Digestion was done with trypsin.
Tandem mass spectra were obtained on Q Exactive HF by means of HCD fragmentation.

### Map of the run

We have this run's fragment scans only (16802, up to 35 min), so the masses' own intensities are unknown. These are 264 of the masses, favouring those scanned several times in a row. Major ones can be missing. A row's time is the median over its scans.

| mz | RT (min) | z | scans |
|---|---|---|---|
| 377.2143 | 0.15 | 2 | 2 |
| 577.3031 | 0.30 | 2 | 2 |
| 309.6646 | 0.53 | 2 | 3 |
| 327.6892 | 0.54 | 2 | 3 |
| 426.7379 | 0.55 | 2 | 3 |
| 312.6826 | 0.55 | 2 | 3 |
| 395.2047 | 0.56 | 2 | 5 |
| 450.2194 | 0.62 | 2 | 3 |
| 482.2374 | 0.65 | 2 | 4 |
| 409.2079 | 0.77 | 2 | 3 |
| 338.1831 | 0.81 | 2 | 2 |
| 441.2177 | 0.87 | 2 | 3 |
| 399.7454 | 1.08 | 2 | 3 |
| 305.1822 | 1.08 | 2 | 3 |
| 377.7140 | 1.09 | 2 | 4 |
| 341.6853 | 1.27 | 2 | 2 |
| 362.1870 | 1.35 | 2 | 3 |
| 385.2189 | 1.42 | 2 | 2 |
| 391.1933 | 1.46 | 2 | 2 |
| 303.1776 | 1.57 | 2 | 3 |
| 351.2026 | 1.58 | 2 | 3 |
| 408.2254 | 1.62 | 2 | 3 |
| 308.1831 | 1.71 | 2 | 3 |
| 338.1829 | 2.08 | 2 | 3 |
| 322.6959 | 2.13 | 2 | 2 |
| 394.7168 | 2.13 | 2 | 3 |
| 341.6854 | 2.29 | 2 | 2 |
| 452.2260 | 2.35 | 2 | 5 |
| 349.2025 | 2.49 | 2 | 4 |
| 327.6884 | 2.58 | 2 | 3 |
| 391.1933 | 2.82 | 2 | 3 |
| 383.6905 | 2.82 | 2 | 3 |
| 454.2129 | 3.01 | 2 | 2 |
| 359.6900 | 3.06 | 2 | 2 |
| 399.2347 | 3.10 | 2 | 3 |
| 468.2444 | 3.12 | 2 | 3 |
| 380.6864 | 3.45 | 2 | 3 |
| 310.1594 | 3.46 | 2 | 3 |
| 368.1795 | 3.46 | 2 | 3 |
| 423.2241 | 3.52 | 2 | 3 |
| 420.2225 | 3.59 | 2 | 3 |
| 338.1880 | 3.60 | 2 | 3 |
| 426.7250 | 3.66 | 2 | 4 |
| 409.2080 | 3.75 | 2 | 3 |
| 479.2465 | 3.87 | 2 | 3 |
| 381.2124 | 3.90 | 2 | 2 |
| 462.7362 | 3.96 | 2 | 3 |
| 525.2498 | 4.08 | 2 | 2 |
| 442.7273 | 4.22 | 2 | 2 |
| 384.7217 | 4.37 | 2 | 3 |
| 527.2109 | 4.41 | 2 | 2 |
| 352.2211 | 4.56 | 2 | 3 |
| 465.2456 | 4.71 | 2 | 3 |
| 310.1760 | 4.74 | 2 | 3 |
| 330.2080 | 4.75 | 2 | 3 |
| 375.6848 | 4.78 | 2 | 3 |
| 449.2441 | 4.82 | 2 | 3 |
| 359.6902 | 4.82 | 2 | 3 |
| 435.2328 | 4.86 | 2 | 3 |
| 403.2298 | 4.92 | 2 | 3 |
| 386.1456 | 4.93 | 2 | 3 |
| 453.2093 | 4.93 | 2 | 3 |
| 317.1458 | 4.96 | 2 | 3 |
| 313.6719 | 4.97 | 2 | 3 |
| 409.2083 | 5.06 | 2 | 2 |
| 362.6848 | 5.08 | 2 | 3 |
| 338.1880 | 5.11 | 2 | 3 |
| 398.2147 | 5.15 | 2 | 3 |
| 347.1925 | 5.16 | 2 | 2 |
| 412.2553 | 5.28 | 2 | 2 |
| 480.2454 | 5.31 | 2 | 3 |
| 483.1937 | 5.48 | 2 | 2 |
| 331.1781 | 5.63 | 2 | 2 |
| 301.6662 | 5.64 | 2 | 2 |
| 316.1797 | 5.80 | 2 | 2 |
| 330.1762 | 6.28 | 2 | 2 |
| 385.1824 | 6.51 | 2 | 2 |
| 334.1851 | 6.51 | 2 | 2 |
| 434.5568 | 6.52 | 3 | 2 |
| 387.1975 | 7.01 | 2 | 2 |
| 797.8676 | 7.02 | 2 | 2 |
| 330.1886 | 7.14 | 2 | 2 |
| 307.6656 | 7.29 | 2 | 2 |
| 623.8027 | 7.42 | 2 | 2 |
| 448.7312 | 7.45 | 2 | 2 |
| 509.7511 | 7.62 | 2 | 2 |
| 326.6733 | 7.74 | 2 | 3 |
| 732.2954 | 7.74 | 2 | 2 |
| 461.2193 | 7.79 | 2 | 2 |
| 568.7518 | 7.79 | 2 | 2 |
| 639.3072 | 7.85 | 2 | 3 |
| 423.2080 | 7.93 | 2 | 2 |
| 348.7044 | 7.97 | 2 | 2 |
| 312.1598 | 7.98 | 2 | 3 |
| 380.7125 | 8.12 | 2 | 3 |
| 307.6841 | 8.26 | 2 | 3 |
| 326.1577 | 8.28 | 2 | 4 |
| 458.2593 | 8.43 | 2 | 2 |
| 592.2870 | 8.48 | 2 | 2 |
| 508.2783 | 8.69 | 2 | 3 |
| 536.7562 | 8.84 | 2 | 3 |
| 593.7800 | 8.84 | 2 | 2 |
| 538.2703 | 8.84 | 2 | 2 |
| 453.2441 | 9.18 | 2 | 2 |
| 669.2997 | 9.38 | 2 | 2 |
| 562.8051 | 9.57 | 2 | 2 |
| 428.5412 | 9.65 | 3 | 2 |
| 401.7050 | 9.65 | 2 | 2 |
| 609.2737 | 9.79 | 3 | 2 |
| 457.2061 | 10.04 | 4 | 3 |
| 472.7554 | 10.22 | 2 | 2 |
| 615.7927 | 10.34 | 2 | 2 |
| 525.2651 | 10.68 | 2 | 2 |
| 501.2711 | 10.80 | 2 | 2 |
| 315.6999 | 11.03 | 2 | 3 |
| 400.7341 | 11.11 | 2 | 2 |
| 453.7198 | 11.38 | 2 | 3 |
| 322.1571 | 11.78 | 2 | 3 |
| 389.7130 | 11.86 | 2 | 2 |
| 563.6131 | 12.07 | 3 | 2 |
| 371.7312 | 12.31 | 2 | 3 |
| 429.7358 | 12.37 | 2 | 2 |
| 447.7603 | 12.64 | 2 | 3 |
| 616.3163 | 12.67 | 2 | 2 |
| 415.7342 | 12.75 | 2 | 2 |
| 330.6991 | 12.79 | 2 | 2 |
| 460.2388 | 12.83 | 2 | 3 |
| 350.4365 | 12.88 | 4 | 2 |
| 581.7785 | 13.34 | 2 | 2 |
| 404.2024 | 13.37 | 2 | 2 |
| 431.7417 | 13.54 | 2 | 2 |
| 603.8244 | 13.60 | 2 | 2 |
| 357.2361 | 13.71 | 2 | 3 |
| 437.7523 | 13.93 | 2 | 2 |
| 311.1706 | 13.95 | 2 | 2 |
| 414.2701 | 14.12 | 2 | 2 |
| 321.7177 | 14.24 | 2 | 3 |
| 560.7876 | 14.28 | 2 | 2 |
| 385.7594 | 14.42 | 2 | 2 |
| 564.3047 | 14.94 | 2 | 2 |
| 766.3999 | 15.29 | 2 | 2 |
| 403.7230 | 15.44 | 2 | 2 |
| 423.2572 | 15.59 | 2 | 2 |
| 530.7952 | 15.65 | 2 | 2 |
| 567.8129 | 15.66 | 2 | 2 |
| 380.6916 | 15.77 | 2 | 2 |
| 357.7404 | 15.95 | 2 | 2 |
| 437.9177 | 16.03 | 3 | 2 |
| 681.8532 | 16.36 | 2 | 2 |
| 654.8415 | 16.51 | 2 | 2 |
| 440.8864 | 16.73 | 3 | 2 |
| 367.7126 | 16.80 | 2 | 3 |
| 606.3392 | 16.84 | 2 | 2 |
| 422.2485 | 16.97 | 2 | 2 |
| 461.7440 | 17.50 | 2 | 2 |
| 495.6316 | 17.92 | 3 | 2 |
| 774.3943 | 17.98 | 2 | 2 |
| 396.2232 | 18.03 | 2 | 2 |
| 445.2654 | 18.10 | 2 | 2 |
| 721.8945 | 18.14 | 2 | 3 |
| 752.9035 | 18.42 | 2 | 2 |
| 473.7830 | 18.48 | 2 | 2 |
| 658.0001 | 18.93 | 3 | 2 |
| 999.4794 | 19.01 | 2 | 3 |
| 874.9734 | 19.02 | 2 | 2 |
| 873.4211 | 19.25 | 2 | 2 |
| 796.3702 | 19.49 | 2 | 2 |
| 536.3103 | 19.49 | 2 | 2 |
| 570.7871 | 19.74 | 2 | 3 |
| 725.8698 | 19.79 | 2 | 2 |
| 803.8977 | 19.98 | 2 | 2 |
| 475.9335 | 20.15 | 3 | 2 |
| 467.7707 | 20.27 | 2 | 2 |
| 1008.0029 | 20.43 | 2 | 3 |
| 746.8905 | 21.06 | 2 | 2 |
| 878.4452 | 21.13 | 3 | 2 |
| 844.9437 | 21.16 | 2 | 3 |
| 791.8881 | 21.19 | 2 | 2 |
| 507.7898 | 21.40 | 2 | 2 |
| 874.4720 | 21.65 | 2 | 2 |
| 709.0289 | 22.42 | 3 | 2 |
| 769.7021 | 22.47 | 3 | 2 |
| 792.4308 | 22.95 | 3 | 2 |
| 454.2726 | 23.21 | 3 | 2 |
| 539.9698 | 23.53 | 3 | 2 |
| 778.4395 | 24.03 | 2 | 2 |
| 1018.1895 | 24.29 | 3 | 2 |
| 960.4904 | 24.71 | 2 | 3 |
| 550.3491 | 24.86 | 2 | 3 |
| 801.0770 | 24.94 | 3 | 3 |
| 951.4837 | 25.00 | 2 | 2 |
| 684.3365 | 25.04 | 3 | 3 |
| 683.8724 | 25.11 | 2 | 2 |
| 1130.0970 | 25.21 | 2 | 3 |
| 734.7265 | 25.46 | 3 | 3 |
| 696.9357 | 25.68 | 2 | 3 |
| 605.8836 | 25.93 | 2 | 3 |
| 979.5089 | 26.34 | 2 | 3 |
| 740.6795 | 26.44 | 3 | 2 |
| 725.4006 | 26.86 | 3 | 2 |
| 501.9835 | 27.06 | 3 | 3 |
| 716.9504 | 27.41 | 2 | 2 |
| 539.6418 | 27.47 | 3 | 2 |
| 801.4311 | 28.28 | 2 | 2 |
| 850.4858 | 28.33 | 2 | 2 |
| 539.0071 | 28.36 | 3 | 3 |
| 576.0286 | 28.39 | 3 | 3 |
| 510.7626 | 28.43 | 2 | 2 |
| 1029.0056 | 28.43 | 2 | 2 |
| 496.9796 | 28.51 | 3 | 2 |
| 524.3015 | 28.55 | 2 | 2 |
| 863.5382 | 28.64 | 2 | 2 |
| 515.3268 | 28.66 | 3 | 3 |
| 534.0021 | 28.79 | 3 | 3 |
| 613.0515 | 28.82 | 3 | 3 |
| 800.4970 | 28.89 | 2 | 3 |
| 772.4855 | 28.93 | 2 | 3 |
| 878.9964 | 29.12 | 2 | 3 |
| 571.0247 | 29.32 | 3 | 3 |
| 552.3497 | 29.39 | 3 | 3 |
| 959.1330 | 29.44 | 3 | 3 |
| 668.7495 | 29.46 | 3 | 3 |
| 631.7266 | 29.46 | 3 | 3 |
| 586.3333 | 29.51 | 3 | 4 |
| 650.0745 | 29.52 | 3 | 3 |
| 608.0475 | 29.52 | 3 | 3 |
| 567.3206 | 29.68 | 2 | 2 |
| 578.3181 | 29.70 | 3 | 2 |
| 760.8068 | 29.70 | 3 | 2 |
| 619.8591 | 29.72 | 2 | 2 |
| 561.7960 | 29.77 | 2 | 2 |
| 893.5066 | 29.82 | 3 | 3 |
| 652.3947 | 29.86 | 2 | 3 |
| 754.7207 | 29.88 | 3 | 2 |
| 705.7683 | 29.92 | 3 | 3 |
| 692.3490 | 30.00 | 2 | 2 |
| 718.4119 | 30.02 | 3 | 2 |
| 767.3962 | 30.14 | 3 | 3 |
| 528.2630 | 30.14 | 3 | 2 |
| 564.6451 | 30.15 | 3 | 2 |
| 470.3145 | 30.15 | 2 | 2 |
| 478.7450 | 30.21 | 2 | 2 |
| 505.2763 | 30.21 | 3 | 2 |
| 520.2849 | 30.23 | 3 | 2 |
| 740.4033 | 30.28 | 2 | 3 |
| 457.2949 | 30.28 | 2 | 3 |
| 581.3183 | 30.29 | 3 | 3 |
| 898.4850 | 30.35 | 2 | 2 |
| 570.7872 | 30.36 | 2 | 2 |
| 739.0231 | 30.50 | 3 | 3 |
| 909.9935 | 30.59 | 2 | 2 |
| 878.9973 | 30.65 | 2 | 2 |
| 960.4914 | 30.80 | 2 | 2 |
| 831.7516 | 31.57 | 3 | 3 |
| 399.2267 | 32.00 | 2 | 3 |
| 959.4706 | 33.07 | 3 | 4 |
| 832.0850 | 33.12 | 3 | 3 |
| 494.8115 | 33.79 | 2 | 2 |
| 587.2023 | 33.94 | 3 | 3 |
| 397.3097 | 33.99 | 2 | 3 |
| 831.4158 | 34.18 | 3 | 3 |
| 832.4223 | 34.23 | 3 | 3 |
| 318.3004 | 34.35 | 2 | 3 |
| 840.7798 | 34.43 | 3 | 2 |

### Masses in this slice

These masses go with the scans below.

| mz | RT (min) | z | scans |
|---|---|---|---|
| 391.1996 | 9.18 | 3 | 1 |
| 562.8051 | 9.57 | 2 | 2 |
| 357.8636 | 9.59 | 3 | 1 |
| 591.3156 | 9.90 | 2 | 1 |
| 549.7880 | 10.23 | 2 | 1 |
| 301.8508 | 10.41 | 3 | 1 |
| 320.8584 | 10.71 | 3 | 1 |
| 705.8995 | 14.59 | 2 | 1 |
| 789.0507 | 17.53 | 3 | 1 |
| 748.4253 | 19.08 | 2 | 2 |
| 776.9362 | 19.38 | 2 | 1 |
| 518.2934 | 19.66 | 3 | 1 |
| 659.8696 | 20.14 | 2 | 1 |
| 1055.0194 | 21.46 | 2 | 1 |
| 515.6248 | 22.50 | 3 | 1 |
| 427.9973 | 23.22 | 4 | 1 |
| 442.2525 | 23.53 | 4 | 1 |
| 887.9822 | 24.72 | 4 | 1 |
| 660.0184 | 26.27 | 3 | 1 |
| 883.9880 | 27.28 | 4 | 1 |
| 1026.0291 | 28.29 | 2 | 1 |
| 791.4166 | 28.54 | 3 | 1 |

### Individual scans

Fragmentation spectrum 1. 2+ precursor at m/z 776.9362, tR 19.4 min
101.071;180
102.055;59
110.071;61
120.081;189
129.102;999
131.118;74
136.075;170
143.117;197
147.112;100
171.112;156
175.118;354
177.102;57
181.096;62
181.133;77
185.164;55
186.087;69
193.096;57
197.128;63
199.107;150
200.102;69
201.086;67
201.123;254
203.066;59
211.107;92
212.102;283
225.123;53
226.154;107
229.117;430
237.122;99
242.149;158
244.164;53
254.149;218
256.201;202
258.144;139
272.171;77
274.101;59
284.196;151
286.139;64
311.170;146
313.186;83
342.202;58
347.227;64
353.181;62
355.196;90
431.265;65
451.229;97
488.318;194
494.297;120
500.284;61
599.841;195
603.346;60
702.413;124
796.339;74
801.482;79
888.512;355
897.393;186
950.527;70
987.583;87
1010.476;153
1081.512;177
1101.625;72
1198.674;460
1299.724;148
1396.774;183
Proposed sequence: [Carbamidomethyl]-VPTPNVSVVDLTVR, medium, 80%
Fragment assignments: {"175.12": "y1", "488.32": "y4", "603.35": "y5", "702.41": "y6", "801.48": "y7", "888.51": "y8", "987.58": "y9", "494.30": "y9^2", "1101.63": "y10", "1198.67": "y11", "599.84": "y11^2", "1299.72": "y12", "1396.77": "y13", "254.15": "b2", "355.20": "b3", "950.53": "b9", "129.10": "a1", "226.15": "a2", "171.11": "internal PT-28", "181.10": "internal PT-18", "199.11": "internal PT", "201.12": "internal TV", "212.10": "internal PN", "229.12": "internal DL", "311.17": "internal PNV"}

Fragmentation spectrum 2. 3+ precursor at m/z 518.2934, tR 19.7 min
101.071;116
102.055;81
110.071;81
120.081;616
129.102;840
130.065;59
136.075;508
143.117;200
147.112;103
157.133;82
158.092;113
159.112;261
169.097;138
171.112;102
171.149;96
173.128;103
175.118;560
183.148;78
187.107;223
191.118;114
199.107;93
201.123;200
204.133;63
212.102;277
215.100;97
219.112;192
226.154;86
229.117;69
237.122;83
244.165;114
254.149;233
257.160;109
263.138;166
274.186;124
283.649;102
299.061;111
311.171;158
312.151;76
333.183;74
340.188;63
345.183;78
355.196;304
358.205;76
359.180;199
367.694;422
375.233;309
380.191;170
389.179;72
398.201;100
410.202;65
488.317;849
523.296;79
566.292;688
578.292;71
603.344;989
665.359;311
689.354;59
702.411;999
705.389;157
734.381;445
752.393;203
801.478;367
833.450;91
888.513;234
Proposed sequence: [Carbamidomethyl]-VPTPNVSVVDLTVR, low, 60%
Fragment assignments: {"175.12": "y1", "274.19": "y2", "375.23": "y3", "488.32": "y4", "603.34": "y5", "702.41": "y6", "801.48": "y7", "888.51": "y8", "254.15": "b2", "355.20": "b3", "566.29": "b5", "665.36": "b6", "752.39": "b7", "158.09": "y1-17", "257.16": "y2-17", "358.21": "y3-17", "734.38": "b7-18", "833.45": "b8-18", "129.10": "a1", "226.15": "a2", "159.11": "internal VS-28", "169.10": "internal VS-18", "171.11": "internal PT-28", "173.13": "internal TV-28", "187.11": "internal VS", "199.11": "internal PT", "201.12": "internal TV", "212.10": "internal PN", "215.10": "internal VD", "229.12": "internal DL", "311.17": "internal PNV", "398.20": "internal PNVS", "410.20": "internal PTPN"}

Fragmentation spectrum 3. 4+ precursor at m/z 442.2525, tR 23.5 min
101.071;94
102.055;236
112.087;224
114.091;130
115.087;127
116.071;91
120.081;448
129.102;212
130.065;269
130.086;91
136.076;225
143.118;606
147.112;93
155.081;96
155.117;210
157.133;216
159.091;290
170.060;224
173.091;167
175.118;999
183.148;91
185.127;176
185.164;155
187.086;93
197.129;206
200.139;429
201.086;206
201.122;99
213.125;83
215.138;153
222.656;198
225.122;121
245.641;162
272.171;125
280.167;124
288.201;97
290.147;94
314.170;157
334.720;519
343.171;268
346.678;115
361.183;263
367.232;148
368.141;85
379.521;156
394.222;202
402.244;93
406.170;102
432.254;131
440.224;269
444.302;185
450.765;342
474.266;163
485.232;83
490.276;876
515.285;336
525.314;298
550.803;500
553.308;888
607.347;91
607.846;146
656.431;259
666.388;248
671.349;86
Proposed sequence: [Carbamidomethyl]-REPLLAELVEDIRR, medium, 70%
Fragment assignments: {"175.12": "y1", "444.30": "y3", "222.66": "y3^2", "280.17": "y4^2", "394.22": "y6^2", "450.77": "y7^2", "515.29": "y8^2", "550.80": "y9^2", "607.35": "y10^2", "343.17": "b2", "440.22": "b3", "553.31": "b4", "666.39": "b5", "490.28": "b8^2", "671.35": "y5-17", "525.31": "a4", "314.17": "internal LAE", "102.06": "immonium E", "112.09": "immonium R-17"}

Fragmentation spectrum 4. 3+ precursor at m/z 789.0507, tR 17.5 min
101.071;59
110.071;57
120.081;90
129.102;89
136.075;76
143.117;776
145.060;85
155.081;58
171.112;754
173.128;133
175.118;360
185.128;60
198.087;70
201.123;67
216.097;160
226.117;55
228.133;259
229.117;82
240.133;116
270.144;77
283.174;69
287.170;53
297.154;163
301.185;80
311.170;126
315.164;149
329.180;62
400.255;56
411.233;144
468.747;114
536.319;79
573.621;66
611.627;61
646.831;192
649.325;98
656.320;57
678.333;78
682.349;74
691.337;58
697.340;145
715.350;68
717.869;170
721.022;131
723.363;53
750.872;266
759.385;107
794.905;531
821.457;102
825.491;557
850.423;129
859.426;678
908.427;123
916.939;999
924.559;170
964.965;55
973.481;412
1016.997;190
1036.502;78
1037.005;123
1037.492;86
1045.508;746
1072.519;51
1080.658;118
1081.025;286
Proposed sequence: no peptide assigned

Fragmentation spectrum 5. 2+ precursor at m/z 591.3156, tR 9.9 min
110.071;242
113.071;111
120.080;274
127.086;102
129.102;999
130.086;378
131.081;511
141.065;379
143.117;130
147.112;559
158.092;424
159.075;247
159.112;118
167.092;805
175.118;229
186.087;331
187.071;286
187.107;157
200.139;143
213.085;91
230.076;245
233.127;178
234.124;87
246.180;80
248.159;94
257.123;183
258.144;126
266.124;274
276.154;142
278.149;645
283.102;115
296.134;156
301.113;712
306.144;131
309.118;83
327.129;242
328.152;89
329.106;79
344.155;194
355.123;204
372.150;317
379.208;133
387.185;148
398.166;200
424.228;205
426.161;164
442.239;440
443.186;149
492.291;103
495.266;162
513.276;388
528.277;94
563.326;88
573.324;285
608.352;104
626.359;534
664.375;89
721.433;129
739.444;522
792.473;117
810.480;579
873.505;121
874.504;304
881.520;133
Proposed sequence: ADNAAIIAH[Carbamidomethyl]TK, fairly high, 90%
Fragment assignments: {"147.11": "y1", "248.16": "y2", "442.24": "y3", "513.28": "y4", "626.36": "y5", "739.44": "y6", "810.48": "y7", "881.52": "y8", "187.07": "b2", "301.11": "b3", "372.15": "b4", "443.19": "b5", "129.10": "y1-18", "130.09": "y1-17", "424.23": "y3-18", "495.27": "y4-18", "608.35": "y5-18", "721.43": "y6-18", "792.47": "y7-18", "283.10": "b3-18", "355.12": "b4-17", "426.16": "b5-17", "159.08": "a2", "344.16": "a4", "158.09": "internal NA-28", "186.09": "internal NA", "230.08": "internal DN", "257.12": "internal NAA", "266.12": "internal AH[Carbamidomethyl]", "296.13": "internal H[Carbamidomethyl]T", "379.21": "internal IAH[Carbamidomethyl]", "492.29": "internal IIAH[Carbamidomethyl]", "110.07": "immonium H"}

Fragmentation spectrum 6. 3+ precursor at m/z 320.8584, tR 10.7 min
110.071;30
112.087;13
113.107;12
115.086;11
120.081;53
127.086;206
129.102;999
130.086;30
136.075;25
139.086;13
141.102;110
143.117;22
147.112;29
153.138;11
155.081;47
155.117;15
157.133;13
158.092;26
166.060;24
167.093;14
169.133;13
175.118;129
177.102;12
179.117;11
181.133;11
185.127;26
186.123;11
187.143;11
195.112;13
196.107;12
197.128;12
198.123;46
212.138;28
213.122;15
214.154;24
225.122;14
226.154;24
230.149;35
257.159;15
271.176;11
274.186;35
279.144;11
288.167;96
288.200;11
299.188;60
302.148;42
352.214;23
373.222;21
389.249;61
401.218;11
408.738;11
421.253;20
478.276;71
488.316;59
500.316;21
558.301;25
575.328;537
Proposed sequence: [Carbamidomethyl]-VTKPGFVR, medium, 70%
Fragment assignments: {"175.12": "y1", "274.19": "y2", "421.25": "y3", "478.28": "y4", "575.33": "y5", "288.17": "y5^2", "352.21": "y6^2", "158.09": "y1-17", "257.16": "y2-17", "558.30": "y5-17", "129.10": "a1", "230.15": "a2", "127.09": "internal PG-28", "155.08": "internal PG", "226.15": "internal KP", "302.15": "internal PGF", "401.22": "internal PGFV", "112.09": "immonium R-17", "120.08": "immonium F"}

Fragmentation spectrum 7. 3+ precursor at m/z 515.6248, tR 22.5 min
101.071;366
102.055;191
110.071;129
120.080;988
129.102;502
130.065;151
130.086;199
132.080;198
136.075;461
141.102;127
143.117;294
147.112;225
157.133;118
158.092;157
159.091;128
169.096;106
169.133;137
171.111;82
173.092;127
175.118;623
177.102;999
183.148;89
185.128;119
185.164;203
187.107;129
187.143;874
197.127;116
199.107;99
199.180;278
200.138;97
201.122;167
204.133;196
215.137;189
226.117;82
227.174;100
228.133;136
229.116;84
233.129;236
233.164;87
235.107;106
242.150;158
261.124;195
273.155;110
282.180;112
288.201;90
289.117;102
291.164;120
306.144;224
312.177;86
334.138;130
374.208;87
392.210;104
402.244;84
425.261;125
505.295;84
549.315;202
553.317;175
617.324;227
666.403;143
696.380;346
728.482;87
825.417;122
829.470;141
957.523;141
Proposed sequence: TIM[Oxidation]LLQYLQIHR, high, 99%
Fragment assignments: {"175.12": "y1", "312.18": "y2", "425.26": "y3", "553.32": "y4", "666.40": "y5", "829.47": "y6", "957.52": "y7", "215.14": "b2", "158.09": "y1-17", "197.13": "b2-18", "187.14": "a2", "374.21": "internal IM[Oxidation]L", "101.07": "immonium Q", "110.07": "immonium H", "136.08": "immonium Y"}

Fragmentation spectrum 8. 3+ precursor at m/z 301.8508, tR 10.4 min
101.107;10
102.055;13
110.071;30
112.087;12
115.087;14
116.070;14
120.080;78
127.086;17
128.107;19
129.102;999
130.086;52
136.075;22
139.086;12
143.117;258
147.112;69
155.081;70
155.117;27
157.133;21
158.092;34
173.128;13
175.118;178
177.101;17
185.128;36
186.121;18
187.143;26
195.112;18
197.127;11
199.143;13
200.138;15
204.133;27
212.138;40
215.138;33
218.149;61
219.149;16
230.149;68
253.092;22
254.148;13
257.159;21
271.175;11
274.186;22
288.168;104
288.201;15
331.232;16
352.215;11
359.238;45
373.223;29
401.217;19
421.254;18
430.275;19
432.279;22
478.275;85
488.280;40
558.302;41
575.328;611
Proposed sequence: VTKPGFVR, high, 99%
Fragment assignments: {"175.12": "y1", "274.19": "y2", "421.25": "y3", "478.28": "y4", "575.33": "y5", "288.17": "y5^2", "352.22": "y6^2", "158.09": "y1-17", "257.16": "y2-17", "558.30": "y5-17", "173.13": "a2", "401.22": "internal PGFV", "101.11": "immonium K", "112.09": "immonium R-17", "120.08": "immonium F"}

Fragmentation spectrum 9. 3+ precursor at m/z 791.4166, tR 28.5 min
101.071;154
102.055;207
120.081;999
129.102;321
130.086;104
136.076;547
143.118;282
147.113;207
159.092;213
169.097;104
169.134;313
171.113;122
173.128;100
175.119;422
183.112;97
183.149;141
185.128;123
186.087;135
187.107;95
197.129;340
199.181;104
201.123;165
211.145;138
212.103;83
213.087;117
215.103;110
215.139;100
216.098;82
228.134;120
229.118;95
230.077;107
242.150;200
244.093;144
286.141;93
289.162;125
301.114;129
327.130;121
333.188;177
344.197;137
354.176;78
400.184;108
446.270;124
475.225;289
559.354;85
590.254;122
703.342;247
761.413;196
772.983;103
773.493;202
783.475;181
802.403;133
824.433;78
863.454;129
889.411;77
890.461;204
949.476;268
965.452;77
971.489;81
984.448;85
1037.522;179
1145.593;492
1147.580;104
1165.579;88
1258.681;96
Proposed sequence: ENTLTVDDLILPVFVLDGENR, high, 99%
Fragment assignments: {"175.12": "y1", "289.16": "y2", "475.23": "y4", "590.25": "y5", "703.34": "y6", "802.40": "y7", "949.48": "y8", "1145.59": "y10", "1258.68": "y11", "244.09": "b2", "327.13": "b3-18", "984.45": "b9-17", "102.06": "a1", "216.10": "a2", "286.14": "internal LDG", "301.11": "internal GEN", "344.20": "internal PVF", "120.08": "immonium F"}

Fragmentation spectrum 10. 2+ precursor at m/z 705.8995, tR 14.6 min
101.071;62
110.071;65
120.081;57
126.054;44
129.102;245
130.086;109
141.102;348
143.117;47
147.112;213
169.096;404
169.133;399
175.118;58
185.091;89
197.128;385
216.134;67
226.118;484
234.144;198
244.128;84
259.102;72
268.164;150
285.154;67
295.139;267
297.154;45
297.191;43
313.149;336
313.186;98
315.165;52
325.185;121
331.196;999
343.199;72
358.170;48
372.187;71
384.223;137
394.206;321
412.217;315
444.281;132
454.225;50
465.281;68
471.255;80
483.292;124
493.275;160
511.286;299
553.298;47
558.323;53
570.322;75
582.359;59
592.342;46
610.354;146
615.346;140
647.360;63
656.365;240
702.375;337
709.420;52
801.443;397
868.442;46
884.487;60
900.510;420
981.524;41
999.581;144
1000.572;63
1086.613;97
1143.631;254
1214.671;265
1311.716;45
Proposed sequence: VPAGSVVVSGNLPSK, high, 99%
Fragment assignments: {"147.11": "y1", "234.14": "y2", "331.20": "y3", "444.28": "y4", "558.32": "y5", "615.35": "y6", "702.38": "y7", "801.44": "y8", "900.51": "y9", "999.58": "y10", "1086.61": "y11", "1143.63": "y12", "1214.67": "y13", "1311.72": "y14", "656.37": "y14^2", "197.13": "b2", "268.16": "b3", "325.19": "b4", "412.22": "b5", "511.29": "b6", "610.35": "b7", "709.42": "b8", "129.10": "y1-18", "130.09": "y1-17", "216.13": "y2-18", "313.19": "y3-18", "647.36": "y14-18^2", "394.21": "b5-18", "493.28": "b6-18", "592.34": "b7-18", "169.13": "a2", "297.19": "a4", "384.22": "a5", "483.29": "a6", "582.36": "a7", "141.10": "internal PA-28", "169.10": "internal PA", "185.09": "internal PS", "226.12": "internal PAG", "244.13": "internal GSV", "259.10": "internal SGN", "285.15": "internal GNL", "313.15": "internal PAGS", "315.17": "internal AGSV", "343.20": "internal GSVV", "358.17": "internal VSGN", "372.19": "internal SGNL"}

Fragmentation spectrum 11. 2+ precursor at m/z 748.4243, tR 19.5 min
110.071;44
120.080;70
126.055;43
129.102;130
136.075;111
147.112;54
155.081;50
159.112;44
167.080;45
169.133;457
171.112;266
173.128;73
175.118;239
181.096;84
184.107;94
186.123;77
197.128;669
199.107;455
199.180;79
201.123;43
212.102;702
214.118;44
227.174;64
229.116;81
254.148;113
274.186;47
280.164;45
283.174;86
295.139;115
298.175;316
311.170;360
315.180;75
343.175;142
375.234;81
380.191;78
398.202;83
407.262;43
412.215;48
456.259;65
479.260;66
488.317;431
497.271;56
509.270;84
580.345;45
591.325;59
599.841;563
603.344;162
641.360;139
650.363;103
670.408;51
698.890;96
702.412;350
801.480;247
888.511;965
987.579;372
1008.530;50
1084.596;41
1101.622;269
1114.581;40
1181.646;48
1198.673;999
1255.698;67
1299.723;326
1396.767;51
Proposed sequence: VPTPNVSVVDLTVR, high, 99%
Fragment assignments: {"175.12": "y1", "274.19": "y2", "375.23": "y3", "488.32": "y4", "603.34": "y5", "702.41": "y6", "801.48": "y7", "888.51": "y8", "987.58": "y9", "1101.62": "y10", "1198.67": "y11", "599.84": "y11^2", "1299.72": "y12", "650.36": "y12^2", "1396.77": "y13", "698.89": "y13^2", "197.13": "b2", "298.18": "b3", "509.27": "b5", "1008.53": "b10", "1084.60": "y10-17", "1181.65": "y11-17", "641.36": "y12-18^2", "280.16": "b3-18", "169.13": "a2", "171.11": "internal PT-28", "173.13": "internal TV-28", "181.10": "internal PT-18", "184.11": "internal PN-28", "186.12": "internal NV-28", "199.11": "internal PT", "201.12": "internal TV", "212.10": "internal PN", "214.12": "internal NV", "229.12": "internal DL", "311.17": "internal PNV", "398.20": "internal PNVS", "412.22": "internal TPNV", "497.27": "internal PNVSV"}

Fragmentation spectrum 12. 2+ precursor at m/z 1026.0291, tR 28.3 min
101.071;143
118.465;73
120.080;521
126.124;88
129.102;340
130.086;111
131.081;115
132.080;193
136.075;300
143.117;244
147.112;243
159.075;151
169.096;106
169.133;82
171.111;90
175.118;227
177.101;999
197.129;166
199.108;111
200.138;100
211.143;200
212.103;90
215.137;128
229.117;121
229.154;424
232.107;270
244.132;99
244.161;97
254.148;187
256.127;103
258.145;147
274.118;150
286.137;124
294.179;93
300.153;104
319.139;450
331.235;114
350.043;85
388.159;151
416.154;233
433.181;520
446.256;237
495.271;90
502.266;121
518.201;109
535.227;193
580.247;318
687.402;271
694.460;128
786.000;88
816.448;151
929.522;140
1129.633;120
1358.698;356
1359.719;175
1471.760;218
Proposed sequence: no peptide assigned

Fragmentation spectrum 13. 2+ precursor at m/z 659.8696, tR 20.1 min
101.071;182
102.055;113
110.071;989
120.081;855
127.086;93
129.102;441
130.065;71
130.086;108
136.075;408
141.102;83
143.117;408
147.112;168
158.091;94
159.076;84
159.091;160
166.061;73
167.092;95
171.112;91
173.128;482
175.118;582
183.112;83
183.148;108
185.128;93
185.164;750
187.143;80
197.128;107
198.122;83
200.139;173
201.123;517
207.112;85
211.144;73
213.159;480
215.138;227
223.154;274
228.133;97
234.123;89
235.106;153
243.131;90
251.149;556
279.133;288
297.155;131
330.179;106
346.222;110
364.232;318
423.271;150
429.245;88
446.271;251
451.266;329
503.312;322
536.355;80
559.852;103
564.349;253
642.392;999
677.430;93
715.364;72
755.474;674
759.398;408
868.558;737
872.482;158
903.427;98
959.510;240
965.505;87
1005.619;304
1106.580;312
Proposed sequence: LVFSITPDATVR, fairly high, 95%
Fragment assignments: {"175.12": "y1", "446.27": "y4", "759.40": "y7", "872.48": "y8", "959.51": "y9", "1106.58": "y10", "213.16": "b2", "158.09": "y1-17", "429.25": "b4-18", "185.16": "a2", "120.08": "immonium F"}
Probable co-eluting peptide: TVLHLIPSGILR [z=2] - b2 201.12, b4 451.27, b5 564.35, y6 642.39, b6 677.43, y7 755.47, y8 868.56, y9 1005.62

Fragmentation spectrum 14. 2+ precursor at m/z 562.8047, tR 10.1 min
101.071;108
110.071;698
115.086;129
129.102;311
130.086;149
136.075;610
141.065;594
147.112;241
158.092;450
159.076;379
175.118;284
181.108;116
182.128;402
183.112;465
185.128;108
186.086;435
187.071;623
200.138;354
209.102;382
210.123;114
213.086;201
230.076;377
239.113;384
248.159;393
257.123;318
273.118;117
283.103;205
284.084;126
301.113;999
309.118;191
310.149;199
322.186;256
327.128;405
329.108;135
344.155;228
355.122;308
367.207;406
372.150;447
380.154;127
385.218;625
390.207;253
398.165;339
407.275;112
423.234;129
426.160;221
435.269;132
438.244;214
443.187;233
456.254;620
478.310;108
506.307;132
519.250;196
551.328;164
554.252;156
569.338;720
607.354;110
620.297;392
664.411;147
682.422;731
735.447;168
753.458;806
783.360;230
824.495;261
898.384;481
Against scan 5, this peptide measures about 57.02 Da lighter. Shared peaks include that scan's b2, b3, b4, b5, y1 and y2. Moved by the same mass: scan 5's y3 to 385.22, y4 to 456.25, y5 to 569.34, y6 to 682.42, y7 to 753.46.
Proposed sequence: ADNAAIIAHTK, high, 99%
Fragment assignments: {"147.11": "y1", "248.16": "y2", "385.22": "y3", "456.25": "y4", "569.34": "y5", "682.42": "y6", "753.46": "y7", "824.50": "y8", "187.07": "b2", "301.11": "b3", "372.15": "b4", "443.19": "b5", "129.10": "y1-18", "130.09": "y1-17", "367.21": "y3-18", "438.24": "y4-18", "551.33": "y5-18", "664.41": "y6-18", "735.45": "y7-18", "283.10": "b3-18", "284.08": "b3-17", "355.12": "b4-17", "426.16": "b5-17", "159.08": "a2", "273.12": "a3", "344.16": "a4", "158.09": "internal NA-28", "181.11": "internal AH-28", "185.13": "internal AI", "186.09": "internal NA", "209.10": "internal AH", "230.08": "internal DN", "239.11": "internal HT", "257.12": "internal NAA", "310.15": "internal AHT", "322.19": "internal IAH", "423.23": "internal IAHT", "435.27": "internal IIAH", "110.07": "immonium H"}

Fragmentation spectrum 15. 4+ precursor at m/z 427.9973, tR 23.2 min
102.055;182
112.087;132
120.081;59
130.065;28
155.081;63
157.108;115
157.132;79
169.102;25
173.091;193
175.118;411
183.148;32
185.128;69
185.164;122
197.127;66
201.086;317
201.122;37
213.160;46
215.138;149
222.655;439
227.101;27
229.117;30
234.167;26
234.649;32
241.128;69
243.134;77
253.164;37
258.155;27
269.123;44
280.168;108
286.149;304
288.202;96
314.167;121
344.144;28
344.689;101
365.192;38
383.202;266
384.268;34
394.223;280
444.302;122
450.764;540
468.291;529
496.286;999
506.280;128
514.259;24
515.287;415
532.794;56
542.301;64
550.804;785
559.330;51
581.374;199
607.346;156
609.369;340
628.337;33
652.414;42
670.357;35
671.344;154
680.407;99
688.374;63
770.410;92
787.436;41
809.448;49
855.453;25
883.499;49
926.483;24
Proposed sequence: REPLLAELVEDIRR, high, 99%
Fragment assignments: {"175.12": "y1", "444.30": "y3", "222.66": "y3^2", "559.33": "y4", "280.17": "y4^2", "688.37": "y5", "344.69": "y5^2", "787.44": "y6", "394.22": "y6^2", "450.76": "y7^2", "515.29": "y8^2", "550.80": "y9^2", "607.35": "y10^2", "286.15": "b2", "383.20": "b3", "496.29": "b4", "609.37": "b5", "680.41": "b6", "809.45": "b7", "157.11": "y1-18", "542.30": "y4-17", "670.36": "y5-18", "671.34": "y5-17", "770.41": "y6-17", "883.50": "y7-17", "506.28": "y8-18^2", "269.12": "b2-17", "365.19": "b3-18", "258.16": "a2", "468.29": "a4", "581.37": "a5", "652.41": "a6", "157.13": "internal LA-28", "173.09": "internal AE-28", "185.13": "internal LA", "185.16": "internal LV-28", "201.09": "internal AE", "201.12": "internal VE-28", "213.16": "internal LV", "215.14": "internal EL-28", "227.10": "internal EP", "229.12": "internal VE", "243.13": "internal EL", "344.14": "internal VED", "514.26": "internal EDIR", "102.06": "immonium E", "112.09": "immonium R-17"}

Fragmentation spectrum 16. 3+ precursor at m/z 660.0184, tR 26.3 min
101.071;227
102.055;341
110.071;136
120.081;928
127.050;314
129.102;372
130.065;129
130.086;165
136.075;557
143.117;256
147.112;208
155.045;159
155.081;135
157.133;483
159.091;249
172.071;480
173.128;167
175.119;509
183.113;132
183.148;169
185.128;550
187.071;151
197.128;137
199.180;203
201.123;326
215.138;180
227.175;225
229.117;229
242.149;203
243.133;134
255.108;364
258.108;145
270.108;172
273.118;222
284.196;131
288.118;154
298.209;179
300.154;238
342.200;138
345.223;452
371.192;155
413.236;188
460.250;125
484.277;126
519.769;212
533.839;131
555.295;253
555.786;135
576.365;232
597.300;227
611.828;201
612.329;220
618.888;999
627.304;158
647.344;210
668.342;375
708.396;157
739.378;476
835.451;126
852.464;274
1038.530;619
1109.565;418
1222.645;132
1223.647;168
Proposed sequence: GNTADLLALAGELAAHDGLR, high, 99%
Fragment assignments: {"175.12": "y1", "345.22": "y3", "460.25": "y4", "597.30": "y5", "668.34": "y6", "739.38": "y7", "852.46": "y8", "1038.53": "y10", "519.77": "y10^2", "1109.57": "y11", "555.30": "y11^2", "1222.65": "y12", "611.83": "y12^2", "647.34": "y13^2", "172.07": "b2", "273.12": "b3", "835.45": "y8-17", "155.05": "b2-17", "255.11": "b3-18", "242.15": "internal LAG", "258.11": "internal AGE", "270.11": "internal TAD-18", "288.12": "internal TAD", "298.21": "internal LLA", "300.15": "internal ADL", "342.20": "internal DLL", "371.19": "internal LAGE", "413.24": "internal ADLL", "102.06": "immonium E", "110.07": "immonium H", "612.33": "y12^2 iso1", "1223.65": "y12 iso1"}

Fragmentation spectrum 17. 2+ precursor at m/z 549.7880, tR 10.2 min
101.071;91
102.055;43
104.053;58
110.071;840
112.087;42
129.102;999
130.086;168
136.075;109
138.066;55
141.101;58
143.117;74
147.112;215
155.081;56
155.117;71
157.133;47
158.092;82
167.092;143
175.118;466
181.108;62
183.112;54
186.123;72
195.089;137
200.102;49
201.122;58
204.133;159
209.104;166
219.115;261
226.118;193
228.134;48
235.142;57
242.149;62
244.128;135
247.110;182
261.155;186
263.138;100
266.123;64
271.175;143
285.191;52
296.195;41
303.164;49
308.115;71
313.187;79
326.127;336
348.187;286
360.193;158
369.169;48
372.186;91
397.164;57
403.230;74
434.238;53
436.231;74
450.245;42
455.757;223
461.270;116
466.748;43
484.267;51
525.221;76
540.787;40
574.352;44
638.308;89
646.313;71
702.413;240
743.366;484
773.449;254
Proposed sequence: MGHAGAIISGGK, high, 99%
Fragment assignments: {"147.11": "y1", "204.13": "y2", "261.16": "y3", "348.19": "y4", "461.27": "y5", "574.35": "y6", "702.41": "y8", "773.45": "y9", "455.76": "y10^2", "484.27": "y11^2", "326.13": "b3", "397.16": "b4", "525.22": "b6", "638.31": "b7", "129.10": "y1-18", "130.09": "y1-17", "186.12": "y2-18", "244.13": "y3-17", "308.12": "b3-18", "369.17": "a4", "540.79": "precursor-18^2", "167.09": "internal GH-28", "181.11": "internal HA-28", "183.11": "internal IS-18", "195.09": "internal GH", "200.10": "internal AGA", "201.12": "internal IS", "209.10": "internal HA", "242.15": "internal GAI", "266.12": "internal GHA", "313.19": "internal AGAI", "104.05": "immonium M", "110.07": "immonium H"}

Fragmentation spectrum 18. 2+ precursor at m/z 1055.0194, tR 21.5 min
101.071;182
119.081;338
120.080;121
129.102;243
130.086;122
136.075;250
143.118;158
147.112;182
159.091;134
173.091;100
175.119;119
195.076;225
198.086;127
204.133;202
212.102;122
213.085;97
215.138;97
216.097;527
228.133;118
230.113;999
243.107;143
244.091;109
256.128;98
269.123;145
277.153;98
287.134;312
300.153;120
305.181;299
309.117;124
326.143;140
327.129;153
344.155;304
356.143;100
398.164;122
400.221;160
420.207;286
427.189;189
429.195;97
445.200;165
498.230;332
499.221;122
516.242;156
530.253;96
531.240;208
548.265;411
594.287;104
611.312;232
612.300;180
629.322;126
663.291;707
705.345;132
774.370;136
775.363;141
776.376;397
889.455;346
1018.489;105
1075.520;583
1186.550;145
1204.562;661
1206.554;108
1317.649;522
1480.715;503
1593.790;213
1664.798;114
Proposed sequence: TQNTALYIEGELIDQDTGK, high, 99%
Fragment assignments: {"147.11": "y1", "204.13": "y2", "305.18": "y3", "420.21": "y4", "548.27": "y5", "663.29": "y6", "776.38": "y7", "889.46": "y8", "1075.52": "y10", "1204.56": "y11", "1317.65": "y12", "1480.72": "y13", "1593.79": "y14", "230.11": "b2", "344.16": "b3", "445.20": "b4", "516.24": "b5", "629.32": "b6", "129.10": "y1-18", "130.09": "y1-17", "530.25": "y5-18", "531.24": "y5-17", "1186.55": "y11-18", "212.10": "b2-18", "213.09": "b2-17", "326.14": "b3-18", "327.13": "b3-17", "427.19": "b4-18", "498.23": "b5-18", "611.31": "b6-18", "612.30": "b6-17", "774.37": "b7-18", "775.36": "b7-17", "173.09": "internal TA", "198.09": "internal NT-18", "216.10": "internal NT", "243.11": "internal QN", "244.09": "internal DQ", "269.12": "internal NTA-18", "277.15": "internal LY", "287.13": "internal NTA", "300.15": "internal IEG", "429.20": "internal IEGE", "101.07": "immonium Q", "136.08": "immonium Y"}

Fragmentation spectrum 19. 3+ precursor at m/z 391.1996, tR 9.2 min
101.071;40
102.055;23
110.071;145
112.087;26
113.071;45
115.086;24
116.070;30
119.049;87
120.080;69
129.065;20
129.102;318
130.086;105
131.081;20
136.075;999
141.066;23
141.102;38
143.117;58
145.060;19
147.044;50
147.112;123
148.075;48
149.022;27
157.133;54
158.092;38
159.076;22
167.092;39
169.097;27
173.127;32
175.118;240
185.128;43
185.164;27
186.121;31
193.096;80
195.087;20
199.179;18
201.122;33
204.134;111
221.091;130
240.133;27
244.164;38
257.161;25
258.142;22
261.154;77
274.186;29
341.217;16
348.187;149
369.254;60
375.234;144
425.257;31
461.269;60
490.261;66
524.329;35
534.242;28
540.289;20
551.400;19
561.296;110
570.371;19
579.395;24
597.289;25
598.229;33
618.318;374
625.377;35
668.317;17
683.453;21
Proposed sequence: [Carbamidomethyl]-M[Oxidation]GHAGAIISGGK, low, 45%; else M[Oxidation]GH[Carbamidomethyl]AGAIISGGK, very low, 25%
These differ only in where the modification sits.
Fragment assignments (first sequence): {"147.11": "y1", "204.13": "y2", "261.15": "y3", "131.08": "y3^2", "348.19": "y4", "461.27": "y5", "129.10": "y1-18", "130.09": "y1-17", "186.12": "y2-18", "534.24": "b6-64", "110.07": "immonium H"}

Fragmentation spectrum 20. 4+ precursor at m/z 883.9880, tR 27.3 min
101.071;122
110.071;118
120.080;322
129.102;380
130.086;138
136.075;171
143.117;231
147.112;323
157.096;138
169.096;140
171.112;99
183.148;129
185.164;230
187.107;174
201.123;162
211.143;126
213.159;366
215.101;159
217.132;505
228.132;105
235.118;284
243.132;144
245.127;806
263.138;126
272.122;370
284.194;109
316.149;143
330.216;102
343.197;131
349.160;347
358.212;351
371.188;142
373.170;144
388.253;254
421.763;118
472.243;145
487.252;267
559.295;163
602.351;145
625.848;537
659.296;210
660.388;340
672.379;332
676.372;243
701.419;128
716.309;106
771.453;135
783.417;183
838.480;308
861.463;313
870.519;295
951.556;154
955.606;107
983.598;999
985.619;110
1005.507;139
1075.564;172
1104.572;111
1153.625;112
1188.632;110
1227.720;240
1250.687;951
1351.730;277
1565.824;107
Proposed sequence: LVVPHNPIIPFIEGDGIGVDVTPAMIHVVDAAVK, fairly high, 90%
Fragment assignments: {"147.11": "y1", "388.25": "y4", "602.35": "y6", "701.42": "y7", "838.48": "y8", "951.56": "y9", "1153.63": "y11", "1250.69": "y12", "625.85": "y12^2", "1351.73": "y13", "676.37": "y13^2", "1565.82": "y15", "783.42": "y15^2", "861.46": "y17^2", "213.16": "b2", "660.39": "b6", "870.52": "b8", "983.60": "b9", "1227.72": "b11", "129.10": "y1-18", "130.09": "y1-17", "185.16": "a2", "955.61": "a9", "143.12": "internal GI-28", "157.10": "internal GV", "169.10": "internal PA", "171.11": "internal GI", "183.15": "internal PI-28", "187.11": "internal VD-28", "201.12": "internal VT", "211.14": "internal PI", "215.10": "internal VD", "217.13": "internal PF-28", "228.13": "internal GIG", "235.12": "internal PH", "243.13": "internal IE", "245.13": "internal PF", "272.12": "internal GVD", "316.15": "internal DVT", "349.16": "internal PHN", "358.21": "internal IPF", "371.19": "internal GVDV", "487.25": "internal PFIE", "559.30": "internal PHNPI", "672.38": "internal PHNPII", "110.07": "immonium H", "120.08": "immonium F"}

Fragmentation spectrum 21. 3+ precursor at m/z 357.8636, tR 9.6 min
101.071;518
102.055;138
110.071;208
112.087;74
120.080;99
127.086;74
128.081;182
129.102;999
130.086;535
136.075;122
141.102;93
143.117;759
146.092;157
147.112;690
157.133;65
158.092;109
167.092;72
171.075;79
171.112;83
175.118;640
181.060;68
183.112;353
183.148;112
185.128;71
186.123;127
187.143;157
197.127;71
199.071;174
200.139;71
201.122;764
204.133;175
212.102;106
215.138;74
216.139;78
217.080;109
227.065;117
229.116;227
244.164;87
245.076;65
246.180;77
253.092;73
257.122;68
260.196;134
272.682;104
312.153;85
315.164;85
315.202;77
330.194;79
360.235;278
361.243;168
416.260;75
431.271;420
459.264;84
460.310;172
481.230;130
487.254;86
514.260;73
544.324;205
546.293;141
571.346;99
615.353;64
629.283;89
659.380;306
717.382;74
Proposed sequence: QQGVLQSSPK, very low, 20%; else RHAC[Carbamidomethyl]SSIIK, very low, 15%
More than one sequence is compatible with the scan.
Fragment assignments (first sequence): {"147.11": "y1", "244.16": "y2", "546.29": "y5", "659.38": "y6", "330.19": "y6^2", "257.12": "b2", "129.10": "y1-18", "130.09": "y1-17", "101.07": "a1"}

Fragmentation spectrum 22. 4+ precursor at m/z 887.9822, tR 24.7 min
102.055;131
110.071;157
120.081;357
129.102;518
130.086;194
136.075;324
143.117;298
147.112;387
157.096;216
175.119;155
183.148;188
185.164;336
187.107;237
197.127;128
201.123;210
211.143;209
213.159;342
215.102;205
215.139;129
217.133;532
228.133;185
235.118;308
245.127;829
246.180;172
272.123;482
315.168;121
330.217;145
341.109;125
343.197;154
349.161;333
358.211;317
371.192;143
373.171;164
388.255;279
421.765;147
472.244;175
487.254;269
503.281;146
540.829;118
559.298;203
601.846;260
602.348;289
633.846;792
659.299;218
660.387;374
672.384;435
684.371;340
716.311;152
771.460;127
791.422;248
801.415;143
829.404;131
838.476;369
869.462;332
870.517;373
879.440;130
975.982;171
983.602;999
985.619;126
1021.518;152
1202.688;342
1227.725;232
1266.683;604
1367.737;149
Relative to scan 20, the neutral mass is about 15.98 Da heavier. The peaks in common include that scan's b6, b8, b9, b11, y1, y4, y6 and y8. Shifted by that mass, divided by the ion's charge: that scan's y12 to 1266.68, y12^2 to 633.85, y13 to 1367.74, y13^2 to 684.37, y15^2 to 791.42.
Proposed sequence: LVVPHNPIIPFIEGDGIGVDVTPAM[Oxidation]IHVVDAAVK, fairly high, 90%
Fragment assignments: {"147.11": "y1", "246.18": "y2", "388.26": "y4", "503.28": "y5", "602.35": "y6", "838.48": "y8", "1266.68": "y12", "633.85": "y12^2", "1367.74": "y13", "684.37": "y13^2", "791.42": "y15^2", "869.46": "y17^2", "213.16": "b2", "660.39": "b6", "870.52": "b8", "983.60": "b9", "540.83": "b10^2", "1227.73": "b11", "129.10": "y1-18", "130.09": "y1-17", "1202.69": "y12-64", "601.85": "y12-64^2", "185.16": "a2", "157.10": "internal GV", "183.15": "internal PI-28", "187.11": "internal VD-28", "197.13": "internal VP", "201.12": "internal VT", "211.14": "internal PI", "215.10": "internal VD", "217.13": "internal PF-28", "228.13": "internal GIG", "235.12": "internal PH", "245.13": "internal PF", "272.12": "internal GVD", "349.16": "internal PHN", "358.21": "internal IPF", "371.19": "internal GVDV", "487.25": "internal PFIE", "559.30": "internal PHNPI", "659.30": "internal PFIEGD", "672.38": "internal PHNPII", "102.06": "immonium E", "110.07": "immonium H", "120.08": "immonium F"}

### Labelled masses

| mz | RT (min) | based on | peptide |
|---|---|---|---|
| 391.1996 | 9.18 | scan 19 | [Carbamidomethyl]-M[Oxidation]GHAGAIISGGK (only a guess) |
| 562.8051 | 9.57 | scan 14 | ADNAAIIAHTK |
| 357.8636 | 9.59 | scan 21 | QQGVLQSSPK (only a guess) |
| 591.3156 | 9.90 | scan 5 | ADNAAIIAH[Carbamidomethyl]TK |
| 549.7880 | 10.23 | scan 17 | MGHAGAIISGGK |
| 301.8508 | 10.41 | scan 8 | VTKPGFVR |
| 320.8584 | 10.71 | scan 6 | [Carbamidomethyl]-VTKPGFVR (uncertain) |
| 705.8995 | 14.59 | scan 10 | VPAGSVVVSGNLPSK |
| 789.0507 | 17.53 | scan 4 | unassigned |
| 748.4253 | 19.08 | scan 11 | VPTPNVSVVDLTVR |
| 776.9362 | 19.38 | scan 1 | [Carbamidomethyl]-VPTPNVSVVDLTVR (uncertain) |
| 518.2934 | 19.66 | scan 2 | [Carbamidomethyl]-VPTPNVSVVDLTVR (uncertain) |
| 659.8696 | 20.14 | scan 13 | LVFSITPDATVR |
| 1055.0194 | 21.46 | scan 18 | TQNTALYIEGELIDQDTGK |
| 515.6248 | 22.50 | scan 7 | TIM[Oxidation]LLQYLQIHR |
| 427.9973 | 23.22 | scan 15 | REPLLAELVEDIRR |
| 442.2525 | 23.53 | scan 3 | [Carbamidomethyl]-REPLLAELVEDIRR (uncertain) |
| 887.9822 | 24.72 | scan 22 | LVVPHNPIIPFIEGDGIGVDVTPAM[Oxidation]IHVVDAAVK |
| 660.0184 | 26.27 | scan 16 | GNTADLLALAGELAAHDGLR |
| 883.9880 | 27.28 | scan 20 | LVVPHNPIIPFIEGDGIGVDVTPAMIHVVDAAVK |
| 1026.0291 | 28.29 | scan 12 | unassigned |
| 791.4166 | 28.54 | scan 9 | ENTLTVDDLILPVFVLDGENR |